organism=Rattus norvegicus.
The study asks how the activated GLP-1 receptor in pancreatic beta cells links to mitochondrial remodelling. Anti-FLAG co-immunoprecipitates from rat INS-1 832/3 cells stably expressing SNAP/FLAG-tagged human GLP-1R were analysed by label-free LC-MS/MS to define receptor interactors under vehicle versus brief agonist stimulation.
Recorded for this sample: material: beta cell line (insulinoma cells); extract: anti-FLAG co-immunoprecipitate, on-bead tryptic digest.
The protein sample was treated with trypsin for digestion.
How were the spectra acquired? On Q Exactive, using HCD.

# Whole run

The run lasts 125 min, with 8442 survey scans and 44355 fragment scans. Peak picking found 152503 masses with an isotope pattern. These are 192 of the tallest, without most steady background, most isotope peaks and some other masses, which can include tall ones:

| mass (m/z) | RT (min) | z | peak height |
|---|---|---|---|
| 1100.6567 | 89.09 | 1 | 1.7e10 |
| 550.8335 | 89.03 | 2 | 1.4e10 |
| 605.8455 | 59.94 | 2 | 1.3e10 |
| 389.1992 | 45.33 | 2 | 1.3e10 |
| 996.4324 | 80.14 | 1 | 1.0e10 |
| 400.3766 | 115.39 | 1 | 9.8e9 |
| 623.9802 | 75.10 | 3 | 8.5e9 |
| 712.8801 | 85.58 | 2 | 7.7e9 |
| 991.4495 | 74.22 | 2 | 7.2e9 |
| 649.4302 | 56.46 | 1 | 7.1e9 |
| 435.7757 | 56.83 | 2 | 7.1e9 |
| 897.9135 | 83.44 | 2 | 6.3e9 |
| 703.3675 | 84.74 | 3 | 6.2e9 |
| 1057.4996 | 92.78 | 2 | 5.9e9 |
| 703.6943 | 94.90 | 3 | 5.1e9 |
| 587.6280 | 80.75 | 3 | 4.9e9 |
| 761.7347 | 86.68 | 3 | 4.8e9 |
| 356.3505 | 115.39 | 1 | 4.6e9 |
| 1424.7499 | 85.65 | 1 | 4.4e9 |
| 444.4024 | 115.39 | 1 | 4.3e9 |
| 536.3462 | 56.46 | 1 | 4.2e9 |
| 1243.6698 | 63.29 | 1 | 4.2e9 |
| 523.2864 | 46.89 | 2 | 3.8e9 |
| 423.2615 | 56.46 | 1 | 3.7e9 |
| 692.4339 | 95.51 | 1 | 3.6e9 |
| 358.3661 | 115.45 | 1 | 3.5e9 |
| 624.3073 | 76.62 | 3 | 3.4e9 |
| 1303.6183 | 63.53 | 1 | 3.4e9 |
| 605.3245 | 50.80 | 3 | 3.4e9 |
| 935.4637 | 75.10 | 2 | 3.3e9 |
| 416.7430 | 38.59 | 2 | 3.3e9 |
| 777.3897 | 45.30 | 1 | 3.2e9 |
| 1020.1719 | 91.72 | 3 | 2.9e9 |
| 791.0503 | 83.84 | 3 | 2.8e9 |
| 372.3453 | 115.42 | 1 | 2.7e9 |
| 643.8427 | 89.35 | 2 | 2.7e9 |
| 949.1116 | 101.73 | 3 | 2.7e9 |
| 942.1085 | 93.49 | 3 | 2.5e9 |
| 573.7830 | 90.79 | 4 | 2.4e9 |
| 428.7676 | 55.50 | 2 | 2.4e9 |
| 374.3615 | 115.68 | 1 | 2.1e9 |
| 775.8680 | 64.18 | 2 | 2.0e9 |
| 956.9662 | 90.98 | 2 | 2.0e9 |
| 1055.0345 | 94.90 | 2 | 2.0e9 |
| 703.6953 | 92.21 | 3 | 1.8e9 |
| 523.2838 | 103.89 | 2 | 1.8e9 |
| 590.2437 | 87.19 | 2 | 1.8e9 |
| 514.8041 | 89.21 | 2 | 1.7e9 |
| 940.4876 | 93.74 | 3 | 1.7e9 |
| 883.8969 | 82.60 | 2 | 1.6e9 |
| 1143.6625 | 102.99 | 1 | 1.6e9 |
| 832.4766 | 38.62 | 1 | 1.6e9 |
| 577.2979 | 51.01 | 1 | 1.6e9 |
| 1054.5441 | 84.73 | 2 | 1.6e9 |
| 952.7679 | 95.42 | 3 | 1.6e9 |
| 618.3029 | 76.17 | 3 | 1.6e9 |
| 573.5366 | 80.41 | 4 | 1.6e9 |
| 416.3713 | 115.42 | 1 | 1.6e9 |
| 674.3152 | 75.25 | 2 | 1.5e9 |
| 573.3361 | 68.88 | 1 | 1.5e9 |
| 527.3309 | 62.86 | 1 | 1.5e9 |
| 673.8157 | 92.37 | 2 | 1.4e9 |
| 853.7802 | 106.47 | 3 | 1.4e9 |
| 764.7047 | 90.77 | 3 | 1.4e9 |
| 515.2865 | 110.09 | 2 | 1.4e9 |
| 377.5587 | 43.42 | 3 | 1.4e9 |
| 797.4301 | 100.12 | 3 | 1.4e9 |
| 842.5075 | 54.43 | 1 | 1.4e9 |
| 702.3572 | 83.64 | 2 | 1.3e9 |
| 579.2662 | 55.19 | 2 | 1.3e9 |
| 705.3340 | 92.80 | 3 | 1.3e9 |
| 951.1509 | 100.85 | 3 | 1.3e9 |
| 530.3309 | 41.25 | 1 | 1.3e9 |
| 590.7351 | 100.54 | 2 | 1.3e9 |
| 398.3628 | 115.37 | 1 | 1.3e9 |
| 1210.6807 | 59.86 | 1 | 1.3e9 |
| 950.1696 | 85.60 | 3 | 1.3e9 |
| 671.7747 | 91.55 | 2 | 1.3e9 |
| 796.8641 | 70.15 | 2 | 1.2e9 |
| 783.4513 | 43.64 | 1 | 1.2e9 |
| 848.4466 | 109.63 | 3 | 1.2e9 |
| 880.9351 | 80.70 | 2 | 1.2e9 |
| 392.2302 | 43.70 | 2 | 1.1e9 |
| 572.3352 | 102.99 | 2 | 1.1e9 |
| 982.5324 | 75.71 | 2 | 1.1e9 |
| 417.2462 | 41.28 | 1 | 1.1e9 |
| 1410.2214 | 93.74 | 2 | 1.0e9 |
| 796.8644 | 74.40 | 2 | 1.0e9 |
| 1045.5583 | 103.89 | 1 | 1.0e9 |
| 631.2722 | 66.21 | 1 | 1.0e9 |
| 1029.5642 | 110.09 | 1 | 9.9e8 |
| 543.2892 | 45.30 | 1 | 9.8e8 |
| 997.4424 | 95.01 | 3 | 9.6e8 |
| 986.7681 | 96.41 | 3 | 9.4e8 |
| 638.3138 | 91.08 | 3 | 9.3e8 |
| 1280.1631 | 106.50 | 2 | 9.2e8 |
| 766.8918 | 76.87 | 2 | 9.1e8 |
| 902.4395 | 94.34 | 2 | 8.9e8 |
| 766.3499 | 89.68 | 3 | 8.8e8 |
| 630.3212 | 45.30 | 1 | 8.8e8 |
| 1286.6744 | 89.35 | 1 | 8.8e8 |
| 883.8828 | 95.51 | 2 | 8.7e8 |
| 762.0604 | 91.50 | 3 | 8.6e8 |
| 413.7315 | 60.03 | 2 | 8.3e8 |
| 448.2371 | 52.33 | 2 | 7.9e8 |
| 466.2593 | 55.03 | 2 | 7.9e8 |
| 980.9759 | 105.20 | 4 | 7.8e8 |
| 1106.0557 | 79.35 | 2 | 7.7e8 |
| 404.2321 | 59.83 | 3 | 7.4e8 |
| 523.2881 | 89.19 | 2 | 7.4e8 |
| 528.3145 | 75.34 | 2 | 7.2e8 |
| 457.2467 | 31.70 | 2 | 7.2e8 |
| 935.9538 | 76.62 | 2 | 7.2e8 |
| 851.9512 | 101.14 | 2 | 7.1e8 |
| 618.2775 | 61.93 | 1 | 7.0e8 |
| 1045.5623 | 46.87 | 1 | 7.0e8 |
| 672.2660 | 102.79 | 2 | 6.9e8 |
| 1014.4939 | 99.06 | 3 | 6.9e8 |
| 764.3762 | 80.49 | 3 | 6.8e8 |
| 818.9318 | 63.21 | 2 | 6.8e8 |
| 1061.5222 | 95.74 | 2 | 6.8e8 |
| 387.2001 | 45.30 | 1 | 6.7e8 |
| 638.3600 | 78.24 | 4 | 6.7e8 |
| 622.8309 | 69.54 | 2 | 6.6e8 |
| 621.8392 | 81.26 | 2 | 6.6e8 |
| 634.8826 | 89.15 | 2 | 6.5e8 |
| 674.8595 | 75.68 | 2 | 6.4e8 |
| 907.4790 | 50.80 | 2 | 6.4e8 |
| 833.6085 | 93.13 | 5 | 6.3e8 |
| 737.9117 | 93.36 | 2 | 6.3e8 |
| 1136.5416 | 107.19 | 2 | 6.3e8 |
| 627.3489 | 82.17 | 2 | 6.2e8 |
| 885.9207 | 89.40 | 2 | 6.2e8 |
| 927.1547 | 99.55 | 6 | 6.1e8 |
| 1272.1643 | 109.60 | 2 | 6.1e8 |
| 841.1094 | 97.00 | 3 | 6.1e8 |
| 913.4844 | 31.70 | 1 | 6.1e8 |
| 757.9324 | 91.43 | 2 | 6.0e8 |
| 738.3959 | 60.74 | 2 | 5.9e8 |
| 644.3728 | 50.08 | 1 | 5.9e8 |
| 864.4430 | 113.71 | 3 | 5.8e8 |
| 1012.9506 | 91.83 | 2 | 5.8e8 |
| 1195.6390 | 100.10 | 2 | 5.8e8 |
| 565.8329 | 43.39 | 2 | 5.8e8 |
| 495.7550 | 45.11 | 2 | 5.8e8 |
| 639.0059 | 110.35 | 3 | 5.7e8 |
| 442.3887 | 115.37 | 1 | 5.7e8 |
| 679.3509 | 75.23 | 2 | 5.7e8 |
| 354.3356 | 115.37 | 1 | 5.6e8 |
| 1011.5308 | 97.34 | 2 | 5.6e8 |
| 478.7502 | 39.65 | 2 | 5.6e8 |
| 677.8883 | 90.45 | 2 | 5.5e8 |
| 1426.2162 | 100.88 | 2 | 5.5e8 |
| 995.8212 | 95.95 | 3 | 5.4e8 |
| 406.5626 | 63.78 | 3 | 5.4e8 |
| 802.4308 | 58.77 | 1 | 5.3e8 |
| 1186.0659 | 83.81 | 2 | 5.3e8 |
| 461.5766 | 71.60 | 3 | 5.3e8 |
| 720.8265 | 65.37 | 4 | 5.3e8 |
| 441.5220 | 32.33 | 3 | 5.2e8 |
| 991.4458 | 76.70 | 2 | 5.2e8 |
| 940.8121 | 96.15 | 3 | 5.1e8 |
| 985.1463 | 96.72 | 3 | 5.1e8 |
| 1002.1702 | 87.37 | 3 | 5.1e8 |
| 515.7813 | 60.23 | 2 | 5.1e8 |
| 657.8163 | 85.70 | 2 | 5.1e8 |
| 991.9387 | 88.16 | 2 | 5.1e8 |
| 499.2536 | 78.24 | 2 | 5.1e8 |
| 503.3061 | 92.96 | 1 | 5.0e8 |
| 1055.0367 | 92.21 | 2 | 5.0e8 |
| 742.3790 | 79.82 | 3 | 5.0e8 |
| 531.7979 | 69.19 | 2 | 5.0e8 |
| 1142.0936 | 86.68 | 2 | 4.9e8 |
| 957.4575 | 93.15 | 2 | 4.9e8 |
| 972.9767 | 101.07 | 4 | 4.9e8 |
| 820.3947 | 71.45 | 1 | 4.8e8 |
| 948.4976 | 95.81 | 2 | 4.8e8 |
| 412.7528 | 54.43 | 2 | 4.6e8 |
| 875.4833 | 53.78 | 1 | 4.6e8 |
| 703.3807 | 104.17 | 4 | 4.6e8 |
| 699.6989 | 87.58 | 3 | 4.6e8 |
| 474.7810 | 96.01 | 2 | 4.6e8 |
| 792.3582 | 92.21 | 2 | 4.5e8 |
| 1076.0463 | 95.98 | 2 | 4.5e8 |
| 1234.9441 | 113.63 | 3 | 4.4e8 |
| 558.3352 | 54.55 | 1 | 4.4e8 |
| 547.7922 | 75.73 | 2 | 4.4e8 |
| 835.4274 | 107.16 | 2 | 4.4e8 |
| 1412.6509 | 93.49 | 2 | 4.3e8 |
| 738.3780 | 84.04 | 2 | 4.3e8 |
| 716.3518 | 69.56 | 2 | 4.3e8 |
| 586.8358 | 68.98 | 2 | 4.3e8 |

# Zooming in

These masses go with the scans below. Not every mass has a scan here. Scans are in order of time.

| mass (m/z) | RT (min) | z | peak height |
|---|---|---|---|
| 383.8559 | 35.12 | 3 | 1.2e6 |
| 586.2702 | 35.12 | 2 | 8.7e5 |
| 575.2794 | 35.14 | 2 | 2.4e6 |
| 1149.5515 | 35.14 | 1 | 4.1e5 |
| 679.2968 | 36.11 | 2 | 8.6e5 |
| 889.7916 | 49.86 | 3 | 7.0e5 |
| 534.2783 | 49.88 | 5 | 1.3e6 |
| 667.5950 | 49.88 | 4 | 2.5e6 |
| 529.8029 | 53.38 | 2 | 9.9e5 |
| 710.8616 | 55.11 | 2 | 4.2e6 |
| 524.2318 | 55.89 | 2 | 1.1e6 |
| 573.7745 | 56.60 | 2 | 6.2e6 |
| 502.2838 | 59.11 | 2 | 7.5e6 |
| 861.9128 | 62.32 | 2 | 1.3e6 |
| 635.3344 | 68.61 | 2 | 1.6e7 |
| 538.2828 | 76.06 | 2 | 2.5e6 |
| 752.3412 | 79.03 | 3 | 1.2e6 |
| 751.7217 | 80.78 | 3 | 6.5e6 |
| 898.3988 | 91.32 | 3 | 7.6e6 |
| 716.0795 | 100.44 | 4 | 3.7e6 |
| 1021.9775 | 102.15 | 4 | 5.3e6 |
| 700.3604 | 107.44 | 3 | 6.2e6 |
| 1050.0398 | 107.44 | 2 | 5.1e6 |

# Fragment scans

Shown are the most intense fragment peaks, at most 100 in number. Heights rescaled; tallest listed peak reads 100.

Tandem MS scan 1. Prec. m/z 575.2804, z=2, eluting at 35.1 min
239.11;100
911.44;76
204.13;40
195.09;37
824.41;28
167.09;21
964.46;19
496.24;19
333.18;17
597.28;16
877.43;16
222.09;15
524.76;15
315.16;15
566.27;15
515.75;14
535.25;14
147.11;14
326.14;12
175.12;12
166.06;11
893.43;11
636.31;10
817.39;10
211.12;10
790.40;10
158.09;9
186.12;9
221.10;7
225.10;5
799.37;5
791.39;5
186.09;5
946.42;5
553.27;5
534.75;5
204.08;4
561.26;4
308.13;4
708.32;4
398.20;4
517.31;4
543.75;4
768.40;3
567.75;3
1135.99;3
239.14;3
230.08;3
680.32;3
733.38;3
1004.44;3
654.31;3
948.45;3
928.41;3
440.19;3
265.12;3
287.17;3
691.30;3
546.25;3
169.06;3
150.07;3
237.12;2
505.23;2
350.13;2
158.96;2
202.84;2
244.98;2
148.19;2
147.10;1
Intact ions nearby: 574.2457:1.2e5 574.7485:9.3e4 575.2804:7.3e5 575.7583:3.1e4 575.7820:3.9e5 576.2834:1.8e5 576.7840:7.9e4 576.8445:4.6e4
Rank 1: THSGGITYEGK (prob. 0.99)
Explained peaks:
  147.11 y1+
  204.13 y2+
  333.18 y3+
  496.24 y4+
  597.28 y5+
  824.41 y8+
  911.44 y9+
  524.76 y10++
  239.11 b2+
  326.14 b3+
  440.19 b5+
  553.27 b6+
  654.31 b7+
  817.39 b8+
  946.42 b9+
  186.12 y2-H2O+
  315.16 y3-H2O+
  893.43 y9-H2O+
  515.75 y10-H2O++
  221.10 b2-H2O+
  308.13 b3-H2O+
  636.31 b7-H2O+
  799.37 b8-H2O+
  928.41 b9-H2O+
  211.12 a2+
  566.27 p-H2O++
  225.10 int. HS
  237.12 int. TY-CO
  265.12 int. TY
  350.13 int. YEG

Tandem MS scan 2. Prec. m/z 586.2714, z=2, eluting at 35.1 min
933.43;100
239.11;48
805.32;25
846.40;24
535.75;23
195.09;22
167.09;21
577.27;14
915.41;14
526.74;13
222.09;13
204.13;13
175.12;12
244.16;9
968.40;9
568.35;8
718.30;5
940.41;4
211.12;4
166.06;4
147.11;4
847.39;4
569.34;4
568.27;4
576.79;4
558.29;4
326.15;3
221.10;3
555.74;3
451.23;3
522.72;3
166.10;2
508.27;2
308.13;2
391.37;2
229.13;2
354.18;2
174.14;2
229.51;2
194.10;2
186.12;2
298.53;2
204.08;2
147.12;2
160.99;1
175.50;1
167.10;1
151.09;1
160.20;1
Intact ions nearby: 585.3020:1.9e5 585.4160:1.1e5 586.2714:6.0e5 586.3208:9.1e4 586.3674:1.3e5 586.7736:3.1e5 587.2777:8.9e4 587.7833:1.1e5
Relative to scan 1, the neutral mass is about 21.98 Da heavier. Recurring here: that scan's b2+, b3+, y1+ and y2+. Shifted by that mass, divided by the ion's charge: scan 1's b9+ to 968.40, y8+ to 846.40, y9+ to 933.43, y10++ to 535.75.
Rank 1: THSGGITYEGK + a sodium ion in place of a proton (+21.982 Da) (site open) (prob. 0.90)
Explained peaks:
  147.11 y1+
  204.13 y2+
  846.40 y8+
  933.43 y9+
  535.75 y10++
  239.11 b2+
  326.15 b3+
  968.40 b9+
  186.12 y2-H2O+
  915.41 y9-H2O+
  526.74 y10-H2O++
  221.10 b2-H2O+
  308.13 b3-H2O+
  211.12 a2+
  940.41 a9+
  577.27 p-H2O++

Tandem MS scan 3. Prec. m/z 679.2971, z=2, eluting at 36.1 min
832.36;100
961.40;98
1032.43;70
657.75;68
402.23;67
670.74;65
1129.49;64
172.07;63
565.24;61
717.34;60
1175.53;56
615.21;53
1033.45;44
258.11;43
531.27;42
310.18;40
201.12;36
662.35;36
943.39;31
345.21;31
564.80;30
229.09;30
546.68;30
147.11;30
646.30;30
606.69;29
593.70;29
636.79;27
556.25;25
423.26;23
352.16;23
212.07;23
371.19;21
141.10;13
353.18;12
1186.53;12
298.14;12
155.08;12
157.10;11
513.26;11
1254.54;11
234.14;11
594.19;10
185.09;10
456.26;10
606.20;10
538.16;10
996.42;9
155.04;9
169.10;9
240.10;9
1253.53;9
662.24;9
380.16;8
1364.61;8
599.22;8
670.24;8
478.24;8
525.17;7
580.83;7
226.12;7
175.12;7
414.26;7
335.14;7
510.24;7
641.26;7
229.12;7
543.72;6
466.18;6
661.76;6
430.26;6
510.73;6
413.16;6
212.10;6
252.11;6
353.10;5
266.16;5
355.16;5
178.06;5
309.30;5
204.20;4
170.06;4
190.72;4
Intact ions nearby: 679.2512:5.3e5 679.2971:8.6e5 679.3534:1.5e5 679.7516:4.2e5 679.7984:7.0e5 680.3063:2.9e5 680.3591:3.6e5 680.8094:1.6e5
Rank 1: NGGPAEDADEGPTK (prob. 0.99)
Explained peaks:
  147.11 y1+
  345.21 y3+
  402.23 y4+
  531.27 y5+
  646.30 y6+
  717.34 y7+
  832.36 y8+
  961.40 y9+
  1032.43 y10+
  1129.49 y11+
  565.24 y11++
  1186.53 y12+
  172.07 b2+
  229.09 b3+
  513.26 y5-H2O+
  943.39 y9-H2O+
  556.25 y11-H2O++
  155.04 b2-NH3+
  212.07 b3-NH3+
  380.16 b5-NH3+
  141.10 int. PA-CO
  155.08 int. GP
  169.10 int. PA
  212.10 int. GGP
  226.12 int. GPA
  298.14 int. PAE
  355.16 int. GPAE
  413.16 int. PAED

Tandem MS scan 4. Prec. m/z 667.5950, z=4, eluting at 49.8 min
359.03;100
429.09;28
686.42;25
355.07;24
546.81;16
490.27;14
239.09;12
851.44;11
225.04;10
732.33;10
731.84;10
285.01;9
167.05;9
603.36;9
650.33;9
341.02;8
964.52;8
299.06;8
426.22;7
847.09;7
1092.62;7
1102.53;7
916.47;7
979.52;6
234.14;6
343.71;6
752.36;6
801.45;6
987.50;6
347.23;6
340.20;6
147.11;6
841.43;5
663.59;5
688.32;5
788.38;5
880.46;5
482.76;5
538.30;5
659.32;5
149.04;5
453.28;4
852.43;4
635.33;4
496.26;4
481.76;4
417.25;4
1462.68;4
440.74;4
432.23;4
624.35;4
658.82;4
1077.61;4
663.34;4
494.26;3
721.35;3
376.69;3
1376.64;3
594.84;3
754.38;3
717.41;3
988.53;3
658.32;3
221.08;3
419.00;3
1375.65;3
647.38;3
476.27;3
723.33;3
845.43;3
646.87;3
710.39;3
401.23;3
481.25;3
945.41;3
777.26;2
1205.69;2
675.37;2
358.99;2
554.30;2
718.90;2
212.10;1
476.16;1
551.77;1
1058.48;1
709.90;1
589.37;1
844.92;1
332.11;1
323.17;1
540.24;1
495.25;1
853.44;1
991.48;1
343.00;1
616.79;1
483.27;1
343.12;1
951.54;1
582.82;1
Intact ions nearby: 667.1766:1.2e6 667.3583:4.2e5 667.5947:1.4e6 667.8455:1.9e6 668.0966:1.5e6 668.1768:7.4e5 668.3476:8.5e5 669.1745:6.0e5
Rank 1: KPARPNSEVLLSGSEDADDPNKLSK (prob. 0.99)
Explained peaks:
  147.11 y1+
  234.14 y2+
  347.23 y3+
  589.37 y5+
  686.42 y6+
  343.71 y6++
  801.45 y7+
  401.23 y7++
  916.47 y8+
  987.50 y9+
  494.26 y9++
  1102.53 y10+
  551.77 y10++
  1375.65 y13+
  688.32 y13++
  1462.68 y14+
  731.84 y14++
  788.38 y15++
  844.92 y16++
  847.09 y24+++
  880.46 b8+
  440.74 b8++
  979.52 b9+
  490.27 b9++
  1092.62 b10+
  546.81 b10++
  1205.69 b11+
  603.36 b11++
  646.87 b12++
  675.37 b13++
  718.90 b14++
  991.48 b19++
  723.33 y14-NH3++
  432.23 b8-NH3++
  481.76 b9-NH3++
  538.30 b10-NH3++
  594.84 b11-NH3++
  709.90 b14-H2O++
  710.39 b14-NH3++
  951.54 a9+
  663.34 p-NH3++++
  332.11 int. SED
  340.20 int. PNK
  453.28 int. PNKL
  647.38 b12++ isotope
  732.33 y14++ isotope
  845.43 y16++ isotope
  1376.64 y13+ isotope

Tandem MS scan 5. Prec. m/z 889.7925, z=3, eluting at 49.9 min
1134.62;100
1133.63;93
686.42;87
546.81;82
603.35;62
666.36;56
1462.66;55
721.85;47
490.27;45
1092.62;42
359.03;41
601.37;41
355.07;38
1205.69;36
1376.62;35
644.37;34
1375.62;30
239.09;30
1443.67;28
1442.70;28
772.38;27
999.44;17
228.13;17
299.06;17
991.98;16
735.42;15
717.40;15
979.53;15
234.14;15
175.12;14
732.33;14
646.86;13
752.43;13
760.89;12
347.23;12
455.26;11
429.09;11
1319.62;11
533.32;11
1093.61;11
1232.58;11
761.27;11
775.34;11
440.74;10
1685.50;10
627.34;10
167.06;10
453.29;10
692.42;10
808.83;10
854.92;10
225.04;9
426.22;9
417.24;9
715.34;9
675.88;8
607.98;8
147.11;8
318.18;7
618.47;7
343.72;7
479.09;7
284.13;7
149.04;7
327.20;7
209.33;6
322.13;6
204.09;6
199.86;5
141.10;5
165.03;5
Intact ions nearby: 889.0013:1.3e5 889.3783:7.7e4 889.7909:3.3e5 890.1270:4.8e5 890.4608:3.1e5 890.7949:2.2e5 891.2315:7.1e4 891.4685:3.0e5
Same neutral mass as scan 4, in a different charge state and at about the same time. The peaks in common include that scan's b12++, y1+, y2+, y3+, y6+, y6++, y13+ and y14+.
Rank 1: KPARPNSEVLLSGSEDADDPNKLSK (prob. 0.90)
Explained peaks:
  147.11 y1+
  234.14 y2+
  347.23 y3+
  686.42 y6+
  343.72 y6++
  1375.62 y13+
  1462.66 y14+
  453.29 b4+
  440.74 b8++
  979.53 b9+
  490.27 b9++
  1092.62 b10+
  546.81 b10++
  1205.69 b11+
  603.35 b11++
  646.86 b12++
  533.32 b5-NH3+
  1376.62 y13+ isotope

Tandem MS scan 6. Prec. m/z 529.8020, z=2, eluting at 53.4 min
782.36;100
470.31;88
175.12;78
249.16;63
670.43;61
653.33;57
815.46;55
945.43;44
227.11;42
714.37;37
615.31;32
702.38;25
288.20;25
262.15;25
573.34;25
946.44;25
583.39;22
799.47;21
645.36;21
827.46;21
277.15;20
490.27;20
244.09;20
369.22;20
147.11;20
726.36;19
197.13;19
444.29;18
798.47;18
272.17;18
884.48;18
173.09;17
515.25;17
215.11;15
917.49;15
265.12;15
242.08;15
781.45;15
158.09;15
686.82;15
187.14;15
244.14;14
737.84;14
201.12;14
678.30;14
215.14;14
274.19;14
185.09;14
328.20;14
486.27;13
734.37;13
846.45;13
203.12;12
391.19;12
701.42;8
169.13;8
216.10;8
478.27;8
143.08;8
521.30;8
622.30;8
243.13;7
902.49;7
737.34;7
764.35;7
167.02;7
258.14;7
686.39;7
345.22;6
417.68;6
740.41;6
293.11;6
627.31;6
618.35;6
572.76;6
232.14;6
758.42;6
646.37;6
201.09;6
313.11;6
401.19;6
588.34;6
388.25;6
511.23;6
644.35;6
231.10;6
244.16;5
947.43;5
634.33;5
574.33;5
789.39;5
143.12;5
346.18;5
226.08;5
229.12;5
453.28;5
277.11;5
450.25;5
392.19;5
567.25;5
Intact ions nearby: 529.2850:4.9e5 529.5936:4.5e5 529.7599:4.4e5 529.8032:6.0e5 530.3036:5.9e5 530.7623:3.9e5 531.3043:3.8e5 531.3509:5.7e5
Rank 1: SRLEEVLGR (prob. 0.99)
Explained peaks:
  175.12 y1+
  232.14 y2+
  345.22 y3+
  444.29 y4+
  573.34 y5+
  702.38 y6+
  815.46 y7+
  244.14 b2+
  486.27 b4+
  615.31 b5+
  714.37 b6+
  827.46 b7+
  884.48 b8+
  158.09 y1-NH3+
  215.11 y2-NH3+
  328.20 y3-NH3+
  227.11 b2-NH3+
Apparently also in the isolation window: IYEYVESR/2 at m/z 529.76, with y2+ 262.15, b2+ 277.15, y3+ 391.19, y5+ 653.33, y6+ 782.36, y7+ 945.43

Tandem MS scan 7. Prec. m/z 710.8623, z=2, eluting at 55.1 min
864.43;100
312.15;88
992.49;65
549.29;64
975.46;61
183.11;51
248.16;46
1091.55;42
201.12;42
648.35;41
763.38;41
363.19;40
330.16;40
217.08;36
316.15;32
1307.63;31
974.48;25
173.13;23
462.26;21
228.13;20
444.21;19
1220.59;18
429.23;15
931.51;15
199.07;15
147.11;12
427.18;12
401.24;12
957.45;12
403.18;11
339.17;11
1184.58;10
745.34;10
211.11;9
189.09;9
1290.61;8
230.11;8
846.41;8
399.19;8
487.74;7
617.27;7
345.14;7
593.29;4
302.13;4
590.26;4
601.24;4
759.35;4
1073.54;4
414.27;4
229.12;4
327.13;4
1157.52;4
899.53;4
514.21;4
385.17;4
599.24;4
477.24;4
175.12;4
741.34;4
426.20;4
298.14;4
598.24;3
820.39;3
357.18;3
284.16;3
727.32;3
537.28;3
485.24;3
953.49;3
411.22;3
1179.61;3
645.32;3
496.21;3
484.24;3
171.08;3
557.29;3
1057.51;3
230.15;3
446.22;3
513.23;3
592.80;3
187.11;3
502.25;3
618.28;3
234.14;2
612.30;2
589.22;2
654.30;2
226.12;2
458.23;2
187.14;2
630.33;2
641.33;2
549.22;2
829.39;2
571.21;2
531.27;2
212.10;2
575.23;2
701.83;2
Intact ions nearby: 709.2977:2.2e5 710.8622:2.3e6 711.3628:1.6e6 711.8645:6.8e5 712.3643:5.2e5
Rank 1: ISEVQTDVSVDTK (prob. 0.99)
Explained peaks:
  147.11 y1+
  248.16 y2+
  363.19 y3+
  462.26 y4+
  549.29 y5+
  648.35 y6+
  763.38 y7+
  864.43 y8+
  992.49 y9+
  1091.55 y10+
  1220.59 y11+
  1307.63 y12+
  201.12 b2+
  330.16 b3+
  429.23 b4+
  557.29 b5+
  230.15 y2-H2O+
  531.27 y5-H2O+
  846.41 y8-H2O+
  974.48 y9-H2O+
  975.46 y9-NH3+
  487.74 y9-H2O++
  1073.54 y10-H2O+
  537.28 y10-H2O++
  1290.61 y12-NH3+
  183.11 b2-H2O+
  312.15 b3-H2O+
  411.22 b4-H2O+
  173.13 a2+
  401.24 a4+
  187.11 int. VS
  189.09 int. SE-CO
  199.07 int. SE-H2O
  211.11 int. EV-H2O
  212.10 int. QT-H2O
  217.08 int. SE
  228.13 int. VQ
  229.12 int. EV
  230.11 int. QT
  298.14 int. SEV-H2O
  302.13 int. DVS
  316.15 int. SEV
  327.13 int. QTD-H2O
  339.17 int. EVQ-H2O
  345.14 int. QTD
  357.18 int. EVQ
  403.18 int. TDVS
  444.21 int. SEVQ

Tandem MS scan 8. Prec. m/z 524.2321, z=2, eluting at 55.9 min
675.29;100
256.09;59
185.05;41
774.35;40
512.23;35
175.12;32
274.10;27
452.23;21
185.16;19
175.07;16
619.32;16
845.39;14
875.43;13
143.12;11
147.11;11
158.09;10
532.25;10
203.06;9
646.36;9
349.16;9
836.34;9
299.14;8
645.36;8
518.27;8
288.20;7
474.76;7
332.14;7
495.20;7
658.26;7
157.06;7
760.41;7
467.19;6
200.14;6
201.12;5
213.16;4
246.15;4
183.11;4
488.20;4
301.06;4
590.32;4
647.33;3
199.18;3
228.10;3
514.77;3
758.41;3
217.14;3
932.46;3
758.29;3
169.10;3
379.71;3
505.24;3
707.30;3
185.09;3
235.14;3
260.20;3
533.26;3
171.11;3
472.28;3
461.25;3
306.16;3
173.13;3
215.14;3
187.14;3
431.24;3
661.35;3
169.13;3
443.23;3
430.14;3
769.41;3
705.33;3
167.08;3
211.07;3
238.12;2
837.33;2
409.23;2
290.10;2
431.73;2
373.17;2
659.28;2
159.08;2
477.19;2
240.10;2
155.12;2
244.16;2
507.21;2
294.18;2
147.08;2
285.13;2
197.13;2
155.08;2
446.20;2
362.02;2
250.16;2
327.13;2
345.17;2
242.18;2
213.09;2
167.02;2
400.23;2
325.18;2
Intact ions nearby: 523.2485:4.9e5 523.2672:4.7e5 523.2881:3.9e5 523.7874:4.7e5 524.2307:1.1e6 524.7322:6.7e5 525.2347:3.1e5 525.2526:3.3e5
Rank 1: DSAVYYCAR (prob. 0.99)
Explained peaks:
  175.12 y1+
  246.15 y2+
  349.16 y3+
  512.23 y4+
  675.29 y5+
  774.35 y6+
  845.39 y7+
  203.06 b2+
  274.10 b3+
  373.17 b4+
  158.09 y1-NH3+
  332.14 y3-NH3+
  495.20 y4-NH3+
  658.26 y5-NH3+
  185.05 b2-H2O+
  256.09 b3-H2O+
  175.07 a2+
  345.17 a4+
  143.12 int. AV-CO
  159.08 int. SA
  171.11 int. AV
  299.14 int. YY-CO
  327.13 int. YY
  430.14 int. YYC

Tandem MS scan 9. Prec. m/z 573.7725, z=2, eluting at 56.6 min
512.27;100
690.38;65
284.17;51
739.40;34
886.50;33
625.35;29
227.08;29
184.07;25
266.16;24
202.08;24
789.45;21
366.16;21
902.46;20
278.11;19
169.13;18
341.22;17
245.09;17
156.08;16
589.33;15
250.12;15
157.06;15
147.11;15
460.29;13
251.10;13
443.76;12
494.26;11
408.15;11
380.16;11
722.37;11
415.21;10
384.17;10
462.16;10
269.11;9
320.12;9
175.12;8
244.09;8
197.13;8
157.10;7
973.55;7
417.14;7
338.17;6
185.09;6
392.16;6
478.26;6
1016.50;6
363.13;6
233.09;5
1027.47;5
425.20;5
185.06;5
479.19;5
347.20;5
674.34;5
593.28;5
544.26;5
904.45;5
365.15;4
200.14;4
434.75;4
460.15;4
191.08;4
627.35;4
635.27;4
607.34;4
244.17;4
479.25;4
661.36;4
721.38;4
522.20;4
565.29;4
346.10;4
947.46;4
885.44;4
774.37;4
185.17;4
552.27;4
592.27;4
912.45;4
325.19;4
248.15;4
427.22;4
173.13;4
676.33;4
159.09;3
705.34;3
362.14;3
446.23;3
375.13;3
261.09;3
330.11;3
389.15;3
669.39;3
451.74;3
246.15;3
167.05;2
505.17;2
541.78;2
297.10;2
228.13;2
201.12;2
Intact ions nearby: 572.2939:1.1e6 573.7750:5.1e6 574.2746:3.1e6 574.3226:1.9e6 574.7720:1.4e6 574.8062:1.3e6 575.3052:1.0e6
Rank 1: (+43.01)-SNYNLPMHK (prob. 0.90)
Explained peaks:
  147.11 y1+
  284.17 y2+
  415.21 y3+
  512.27 y4+
  625.35 y5+
  739.40 y6+
  902.46 y7+
  451.74 y7++
  1016.50 y8+
  245.09 b2+
  408.15 b3+
  522.20 b4+
  635.27 b5+
  266.16 y2-H2O+
  494.26 y4-H2O+
  722.37 y6-NH3+
  885.44 y7-NH3+
  227.08 b2-H2O+
  505.17 b4-NH3+
  380.16 a3+
  325.19 int. NLP
  366.16 int. PMH
  392.16 int. NYN
  479.25 int. LPMH

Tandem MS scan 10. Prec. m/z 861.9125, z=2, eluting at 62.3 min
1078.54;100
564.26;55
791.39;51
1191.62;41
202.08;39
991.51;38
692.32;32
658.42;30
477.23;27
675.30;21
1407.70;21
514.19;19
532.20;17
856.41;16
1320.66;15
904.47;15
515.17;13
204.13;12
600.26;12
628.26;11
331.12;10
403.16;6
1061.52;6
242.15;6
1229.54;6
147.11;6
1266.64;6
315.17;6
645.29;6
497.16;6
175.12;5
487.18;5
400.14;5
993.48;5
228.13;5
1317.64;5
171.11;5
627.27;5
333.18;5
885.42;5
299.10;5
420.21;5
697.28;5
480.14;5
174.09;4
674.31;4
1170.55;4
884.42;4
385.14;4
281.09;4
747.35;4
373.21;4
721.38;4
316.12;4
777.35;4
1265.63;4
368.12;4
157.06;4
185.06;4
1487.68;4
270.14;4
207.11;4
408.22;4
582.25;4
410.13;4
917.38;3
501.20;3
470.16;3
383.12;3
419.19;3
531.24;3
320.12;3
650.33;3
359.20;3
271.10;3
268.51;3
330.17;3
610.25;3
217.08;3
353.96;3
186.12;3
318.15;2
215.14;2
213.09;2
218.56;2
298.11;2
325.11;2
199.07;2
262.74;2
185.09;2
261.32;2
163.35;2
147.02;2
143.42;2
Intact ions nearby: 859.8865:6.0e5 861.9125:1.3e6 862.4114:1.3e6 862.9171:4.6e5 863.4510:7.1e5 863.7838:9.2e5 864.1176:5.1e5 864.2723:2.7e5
Rank 1: NSNSEISSIVQSGSEGK (prob. 0.99)
Explained peaks:
  147.11 y1+
  204.13 y2+
  333.18 y3+
  420.21 y4+
  477.23 y5+
  564.26 y6+
  692.32 y7+
  791.39 y8+
  904.47 y9+
  991.51 y10+
  1078.54 y11+
  1191.62 y12+
  1320.66 y13+
  1407.70 y14+
  202.08 b2+
  316.12 b3+
  403.16 b4+
  532.20 b5+
  645.29 b6+
  186.12 y2-H2O+
  315.17 y3-H2O+
  674.31 y7-H2O+
  675.30 y7-NH3+
  1061.52 y11-NH3+
  185.06 b2-NH3+
  298.11 b3-H2O+
  299.10 b3-NH3+
  385.14 b4-H2O+
  514.19 b5-H2O+
  515.17 b5-NH3+
  627.27 b6-H2O+
  628.26 b6-NH3+
  174.09 a2+
  199.07 int. SE-H2O
  217.08 int. SE
  228.13 int. VQ
  330.17 int. SEI
  331.12 int. NSE

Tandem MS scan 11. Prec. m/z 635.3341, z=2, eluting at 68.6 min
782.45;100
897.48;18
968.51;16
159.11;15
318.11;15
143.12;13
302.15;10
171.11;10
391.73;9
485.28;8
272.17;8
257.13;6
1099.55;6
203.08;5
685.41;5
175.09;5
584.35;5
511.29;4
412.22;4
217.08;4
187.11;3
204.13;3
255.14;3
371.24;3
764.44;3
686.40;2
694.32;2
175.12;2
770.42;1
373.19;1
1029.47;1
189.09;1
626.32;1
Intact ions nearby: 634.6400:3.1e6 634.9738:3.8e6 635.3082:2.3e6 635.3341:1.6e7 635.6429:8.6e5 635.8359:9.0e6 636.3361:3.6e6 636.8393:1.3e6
Rank 1: GIMADPTVNVPR (prob. 0.99)
Explained peaks:
  175.12 y1+
  272.17 y2+
  371.24 y3+
  485.28 y4+
  584.35 y5+
  782.45 y7+
  391.73 y7++
  897.48 y8+
  968.51 y9+
  1099.55 y10+
  171.11 b2+
  302.15 b3+
  373.19 b4+
  255.14 y2-NH3+
  764.44 y7-H2O+
  143.12 a2+
  626.32 p-H2O++
  175.09 int. MA-CO
  203.08 int. MA
  318.11 int. MAD
  412.22 int. PTVN
  511.29 int. PTVNV

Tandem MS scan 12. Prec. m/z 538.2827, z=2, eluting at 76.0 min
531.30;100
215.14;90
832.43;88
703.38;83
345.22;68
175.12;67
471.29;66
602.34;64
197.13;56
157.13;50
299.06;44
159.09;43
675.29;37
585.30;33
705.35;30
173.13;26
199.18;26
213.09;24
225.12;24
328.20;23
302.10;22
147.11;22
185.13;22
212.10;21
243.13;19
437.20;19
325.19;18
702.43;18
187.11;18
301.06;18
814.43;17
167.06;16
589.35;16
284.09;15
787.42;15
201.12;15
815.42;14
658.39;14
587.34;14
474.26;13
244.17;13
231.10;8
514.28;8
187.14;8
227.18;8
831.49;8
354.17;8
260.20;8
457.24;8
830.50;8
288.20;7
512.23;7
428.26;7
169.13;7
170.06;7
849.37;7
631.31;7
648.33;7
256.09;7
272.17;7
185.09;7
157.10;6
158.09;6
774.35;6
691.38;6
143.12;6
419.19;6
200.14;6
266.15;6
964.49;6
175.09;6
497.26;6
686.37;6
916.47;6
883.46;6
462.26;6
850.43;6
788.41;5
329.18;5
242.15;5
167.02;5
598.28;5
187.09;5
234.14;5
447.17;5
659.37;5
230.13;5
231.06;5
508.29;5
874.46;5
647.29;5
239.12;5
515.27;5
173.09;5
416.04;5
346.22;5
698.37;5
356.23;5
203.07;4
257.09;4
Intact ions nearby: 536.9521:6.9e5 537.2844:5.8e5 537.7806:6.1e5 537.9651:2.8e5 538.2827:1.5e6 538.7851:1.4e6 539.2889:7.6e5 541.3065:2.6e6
Rank 1: ELETAWGLR picked at isotope +1 (prob. 0.99)
Explained peaks:
  175.12 y1+
  288.20 y2+
  345.22 y3+
  531.30 y4+
  266.15 y4++
  602.34 y5+
  703.38 y6+
  832.43 y7+
  243.13 b2+
  158.09 y1-NH3+
  328.20 y3-NH3+
  514.28 y4-NH3+
  686.37 y6-NH3+
  814.43 y7-H2O+
  225.12 b2-H2O+
  354.17 b3-H2O+
  215.14 a2+
  173.09 int. TA
  213.09 int. ET-H2O
  231.10 int. ET
  159.09 immonium W

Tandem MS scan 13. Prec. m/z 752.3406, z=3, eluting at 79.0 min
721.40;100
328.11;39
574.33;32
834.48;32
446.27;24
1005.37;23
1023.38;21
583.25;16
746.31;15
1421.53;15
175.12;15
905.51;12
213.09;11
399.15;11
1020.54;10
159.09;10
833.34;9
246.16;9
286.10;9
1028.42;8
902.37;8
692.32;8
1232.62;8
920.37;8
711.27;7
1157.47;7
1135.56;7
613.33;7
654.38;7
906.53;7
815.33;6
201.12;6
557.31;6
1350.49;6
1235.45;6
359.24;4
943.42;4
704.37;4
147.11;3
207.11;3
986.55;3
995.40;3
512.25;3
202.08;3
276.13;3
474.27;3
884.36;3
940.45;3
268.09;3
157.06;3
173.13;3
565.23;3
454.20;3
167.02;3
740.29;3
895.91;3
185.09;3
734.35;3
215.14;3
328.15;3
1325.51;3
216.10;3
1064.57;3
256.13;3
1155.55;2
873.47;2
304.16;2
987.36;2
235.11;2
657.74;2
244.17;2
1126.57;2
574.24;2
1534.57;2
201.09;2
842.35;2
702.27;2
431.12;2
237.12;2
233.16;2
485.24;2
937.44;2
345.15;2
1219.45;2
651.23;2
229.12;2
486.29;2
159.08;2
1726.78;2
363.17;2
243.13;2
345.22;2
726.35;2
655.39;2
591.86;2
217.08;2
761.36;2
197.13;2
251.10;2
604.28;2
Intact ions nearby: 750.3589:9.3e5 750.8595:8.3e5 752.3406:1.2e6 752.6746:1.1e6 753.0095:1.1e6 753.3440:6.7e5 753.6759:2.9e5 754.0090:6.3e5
Rank 1: SGTAHEYSSCPDDAIFQSLAR (prob. 0.99)
Explained peaks:
  175.12 y1+
  246.16 y2+
  359.24 y3+
  446.27 y4+
  574.33 y5+
  721.40 y6+
  834.48 y7+
  905.51 y8+
  1020.54 y9+
  1135.56 y10+
  1232.62 y11+
  454.20 b5+
  583.25 b6+
  746.31 b7+
  833.34 b8+
  920.37 b9+
  1023.38 b10+
  1235.45 b12+
  1350.49 b13+
  1421.53 b14+
  711.27 b14++
  557.31 y5-NH3+
  704.37 y6-NH3+
  565.23 b6-H2O+
  815.33 b8-H2O+
  902.37 b9-H2O+
  1005.37 b10-H2O+
  702.27 b14-H2O++
  173.13 int. SL-CO
  185.09 int. PD-CO
  201.12 int. SL
  213.09 int. PD
  216.10 int. QS
  251.10 int. YS
  276.13 int. FQ
  328.11 int. PDD
  363.17 int. FQS
  399.15 int. PDDA
  431.12 int. CPDD

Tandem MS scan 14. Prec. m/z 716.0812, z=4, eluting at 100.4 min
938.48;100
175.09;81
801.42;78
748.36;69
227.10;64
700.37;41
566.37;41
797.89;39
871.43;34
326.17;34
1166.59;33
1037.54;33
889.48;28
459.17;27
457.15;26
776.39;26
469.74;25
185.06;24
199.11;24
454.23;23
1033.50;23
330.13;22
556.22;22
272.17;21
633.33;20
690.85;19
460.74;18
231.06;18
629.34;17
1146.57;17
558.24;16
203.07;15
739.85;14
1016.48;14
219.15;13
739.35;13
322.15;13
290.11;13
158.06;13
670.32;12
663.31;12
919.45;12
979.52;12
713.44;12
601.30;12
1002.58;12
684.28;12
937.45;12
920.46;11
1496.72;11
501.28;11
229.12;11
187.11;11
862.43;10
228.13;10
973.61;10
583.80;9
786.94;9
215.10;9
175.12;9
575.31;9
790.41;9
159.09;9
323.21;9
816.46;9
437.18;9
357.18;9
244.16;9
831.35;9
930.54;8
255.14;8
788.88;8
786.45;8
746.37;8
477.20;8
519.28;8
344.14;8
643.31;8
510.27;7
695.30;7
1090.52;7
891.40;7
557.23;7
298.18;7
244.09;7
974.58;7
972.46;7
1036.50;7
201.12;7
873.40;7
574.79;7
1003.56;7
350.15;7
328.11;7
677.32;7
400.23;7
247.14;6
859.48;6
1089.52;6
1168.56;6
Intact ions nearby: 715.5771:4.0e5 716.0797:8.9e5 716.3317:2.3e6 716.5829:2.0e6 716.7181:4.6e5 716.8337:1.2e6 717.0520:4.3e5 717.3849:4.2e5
Rank 1: DDPEVQFSW(+15.99)FVDDVEVHTAQTQPR (prob. 0.75)
Explained peaks:
  175.12 y1+
  272.17 y2+
  400.23 y3+
  501.28 y4+
  629.34 y5+
  700.37 y6+
  801.42 y7+
  938.48 y8+
  469.74 y8++
  1037.54 y9+
  519.28 y9++
  1166.59 y10+
  583.80 y10++
  633.33 y11++
  690.85 y12++
  748.36 y13++
  797.89 y14++
  871.43 y15++
  972.46 y16++
  1089.52 y18++
  231.06 b2+
  328.11 b3+
  457.15 b4+
  556.22 b5+
  684.28 b6+
  831.35 b7+
  255.14 y2-NH3+
  920.46 y8-H2O+
  460.74 y8-H2O++
  510.27 y9-H2O++
  574.79 y10-H2O++
  739.35 y13-H2O++
  739.85 y13-NH3++
  788.88 y14-H2O++
  862.43 y15-H2O++
  203.07 a2+
  187.11 int. VD-CO
  199.11 int. PE-CO
  201.12 int. EV-CO
  215.10 int. VD
  219.15 int. FV-CO
  227.10 int. PE
  228.13 int. VQ
  229.12 int. EV
  247.14 int. FV
  290.11 int. SW(+15.99)
  322.15 int. W(+15.99)F-CO
  326.17 int. PEV
  330.13 int. VDD
  344.14 int. DVE
  350.15 int. W(+15.99)F
  357.18 int. EVQ
  437.18 int. FSW(+15.99)
  454.23 int. PEVQ
  459.17 int. DDVE
  477.20 int. FVDD
  601.30 int. PEVQF
  159.09 immonium W

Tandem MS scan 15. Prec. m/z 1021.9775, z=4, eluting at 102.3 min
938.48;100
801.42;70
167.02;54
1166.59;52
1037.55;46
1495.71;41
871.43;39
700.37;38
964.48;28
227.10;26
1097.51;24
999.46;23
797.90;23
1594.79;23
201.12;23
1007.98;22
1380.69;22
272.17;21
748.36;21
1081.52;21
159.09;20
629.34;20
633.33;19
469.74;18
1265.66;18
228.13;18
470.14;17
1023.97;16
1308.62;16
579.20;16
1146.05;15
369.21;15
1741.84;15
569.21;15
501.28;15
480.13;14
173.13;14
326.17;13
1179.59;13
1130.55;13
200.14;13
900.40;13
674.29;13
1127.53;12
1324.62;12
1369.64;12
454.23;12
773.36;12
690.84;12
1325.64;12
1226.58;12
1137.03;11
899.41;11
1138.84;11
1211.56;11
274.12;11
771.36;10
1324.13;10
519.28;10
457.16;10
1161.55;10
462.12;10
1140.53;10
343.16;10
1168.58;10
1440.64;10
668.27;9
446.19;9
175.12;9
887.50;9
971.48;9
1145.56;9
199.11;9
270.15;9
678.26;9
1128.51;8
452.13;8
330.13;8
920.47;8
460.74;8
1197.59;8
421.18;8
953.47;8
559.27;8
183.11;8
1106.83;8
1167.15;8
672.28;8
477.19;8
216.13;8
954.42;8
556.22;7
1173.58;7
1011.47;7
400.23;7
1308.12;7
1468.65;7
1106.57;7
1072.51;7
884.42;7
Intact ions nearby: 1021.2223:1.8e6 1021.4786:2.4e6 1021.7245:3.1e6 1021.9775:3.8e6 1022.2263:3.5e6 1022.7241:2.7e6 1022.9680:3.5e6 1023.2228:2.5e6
Rank 1: no peptide assigned

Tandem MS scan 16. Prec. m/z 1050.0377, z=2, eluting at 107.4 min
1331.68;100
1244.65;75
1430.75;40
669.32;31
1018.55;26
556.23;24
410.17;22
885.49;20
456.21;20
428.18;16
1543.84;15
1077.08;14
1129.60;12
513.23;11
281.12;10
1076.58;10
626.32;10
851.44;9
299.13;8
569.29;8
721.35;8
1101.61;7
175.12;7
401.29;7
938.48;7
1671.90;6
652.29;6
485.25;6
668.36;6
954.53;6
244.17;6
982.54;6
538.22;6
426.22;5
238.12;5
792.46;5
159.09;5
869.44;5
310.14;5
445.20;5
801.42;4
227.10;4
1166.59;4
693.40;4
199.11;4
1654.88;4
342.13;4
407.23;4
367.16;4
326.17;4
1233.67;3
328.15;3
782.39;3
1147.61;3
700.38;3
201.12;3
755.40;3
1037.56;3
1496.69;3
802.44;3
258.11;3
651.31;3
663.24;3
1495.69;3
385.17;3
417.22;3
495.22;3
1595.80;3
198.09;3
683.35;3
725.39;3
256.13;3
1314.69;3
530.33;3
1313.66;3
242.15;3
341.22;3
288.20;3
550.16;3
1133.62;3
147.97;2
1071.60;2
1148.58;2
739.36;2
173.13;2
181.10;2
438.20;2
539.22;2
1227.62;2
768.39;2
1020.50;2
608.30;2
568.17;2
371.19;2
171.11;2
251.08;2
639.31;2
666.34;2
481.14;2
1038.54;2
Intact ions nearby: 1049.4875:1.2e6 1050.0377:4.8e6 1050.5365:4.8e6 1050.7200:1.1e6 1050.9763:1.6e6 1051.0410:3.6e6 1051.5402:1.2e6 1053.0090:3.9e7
Rank 1: (+43.01)-GPTEQLVSPEPEVYEILR (prob. 0.85)
Explained peaks:
  175.12 y1+
  288.20 y2+
  401.29 y3+
  530.33 y4+
  693.40 y5+
  792.46 y6+
  1018.55 y8+
  1147.61 y9+
  1244.65 y10+
  1331.68 y11+
  1430.75 y12+
  1543.84 y13+
  1671.90 y14+
  198.09 b2+
  299.13 b3+
  428.18 b4+
  556.23 b5+
  669.32 b6+
  768.39 b7+
  1227.62 y10-NH3+
  1654.88 y14-NH3+
  281.12 b3-H2O+
  410.17 b4-H2O+
  538.22 b5-H2O+
  651.31 b6-H2O+
  652.29 b6-NH3+
  171.11 int. PT-CO
  181.10 int. PT-H2O
  199.11 int. PT
  227.10 int. PE
  242.15 int. QL
  258.11 int. EQ
  310.14 int. PTE-H2O
  326.17 int. PEV
  328.15 int. PTE
  341.22 int. QLV
  371.19 int. EQL
  456.21 int. PTEQ
  569.29 int. PTEQL
  668.36 int. PTEQLV

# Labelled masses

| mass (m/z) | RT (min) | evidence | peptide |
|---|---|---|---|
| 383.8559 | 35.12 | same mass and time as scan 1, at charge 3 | THSGGITYEGK |
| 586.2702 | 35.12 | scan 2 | THSGGITYEGK, carrying a sodium ion in place of a proton (+21.982 Da) at an undetermined site |
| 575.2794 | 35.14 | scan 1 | THSGGITYEGK |
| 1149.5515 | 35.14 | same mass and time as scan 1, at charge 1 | THSGGITYEGK |
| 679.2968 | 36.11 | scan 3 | NGGPAEDADEGPTK |
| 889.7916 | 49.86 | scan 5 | KPARPNSEVLLSGSEDADDPNKLSK |
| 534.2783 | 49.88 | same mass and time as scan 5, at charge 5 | KPARPNSEVLLSGSEDADDPNKLSK |
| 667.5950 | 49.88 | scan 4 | KPARPNSEVLLSGSEDADDPNKLSK |
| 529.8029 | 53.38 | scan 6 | SRLEEVLGR |
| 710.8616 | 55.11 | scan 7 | ISEVQTDVSVDTK |
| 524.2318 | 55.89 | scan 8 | DSAVYYCAR |
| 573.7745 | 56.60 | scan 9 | (+43.01)-SNYNLPMHK |
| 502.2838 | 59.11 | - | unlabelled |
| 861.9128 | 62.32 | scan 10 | NSNSEISSIVQSGSEGK |
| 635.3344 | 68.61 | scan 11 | GIMADPTVNVPR |
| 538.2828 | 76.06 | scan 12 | ELETAWGLR picked at isotope +1 |
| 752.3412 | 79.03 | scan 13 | SGTAHEYSSCPDDAIFQSLAR |
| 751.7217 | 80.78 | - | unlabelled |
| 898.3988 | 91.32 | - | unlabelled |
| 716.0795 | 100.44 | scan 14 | DDPEVQFSW(+15.99)FVDDVEVHTAQTQPR (uncertain) |
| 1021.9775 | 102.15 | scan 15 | unlabelled |
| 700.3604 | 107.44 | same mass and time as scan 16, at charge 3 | (+43.01)-GPTEQLVSPEPEVYEILR |
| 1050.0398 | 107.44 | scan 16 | (+43.01)-GPTEQLVSPEPEVYEILR |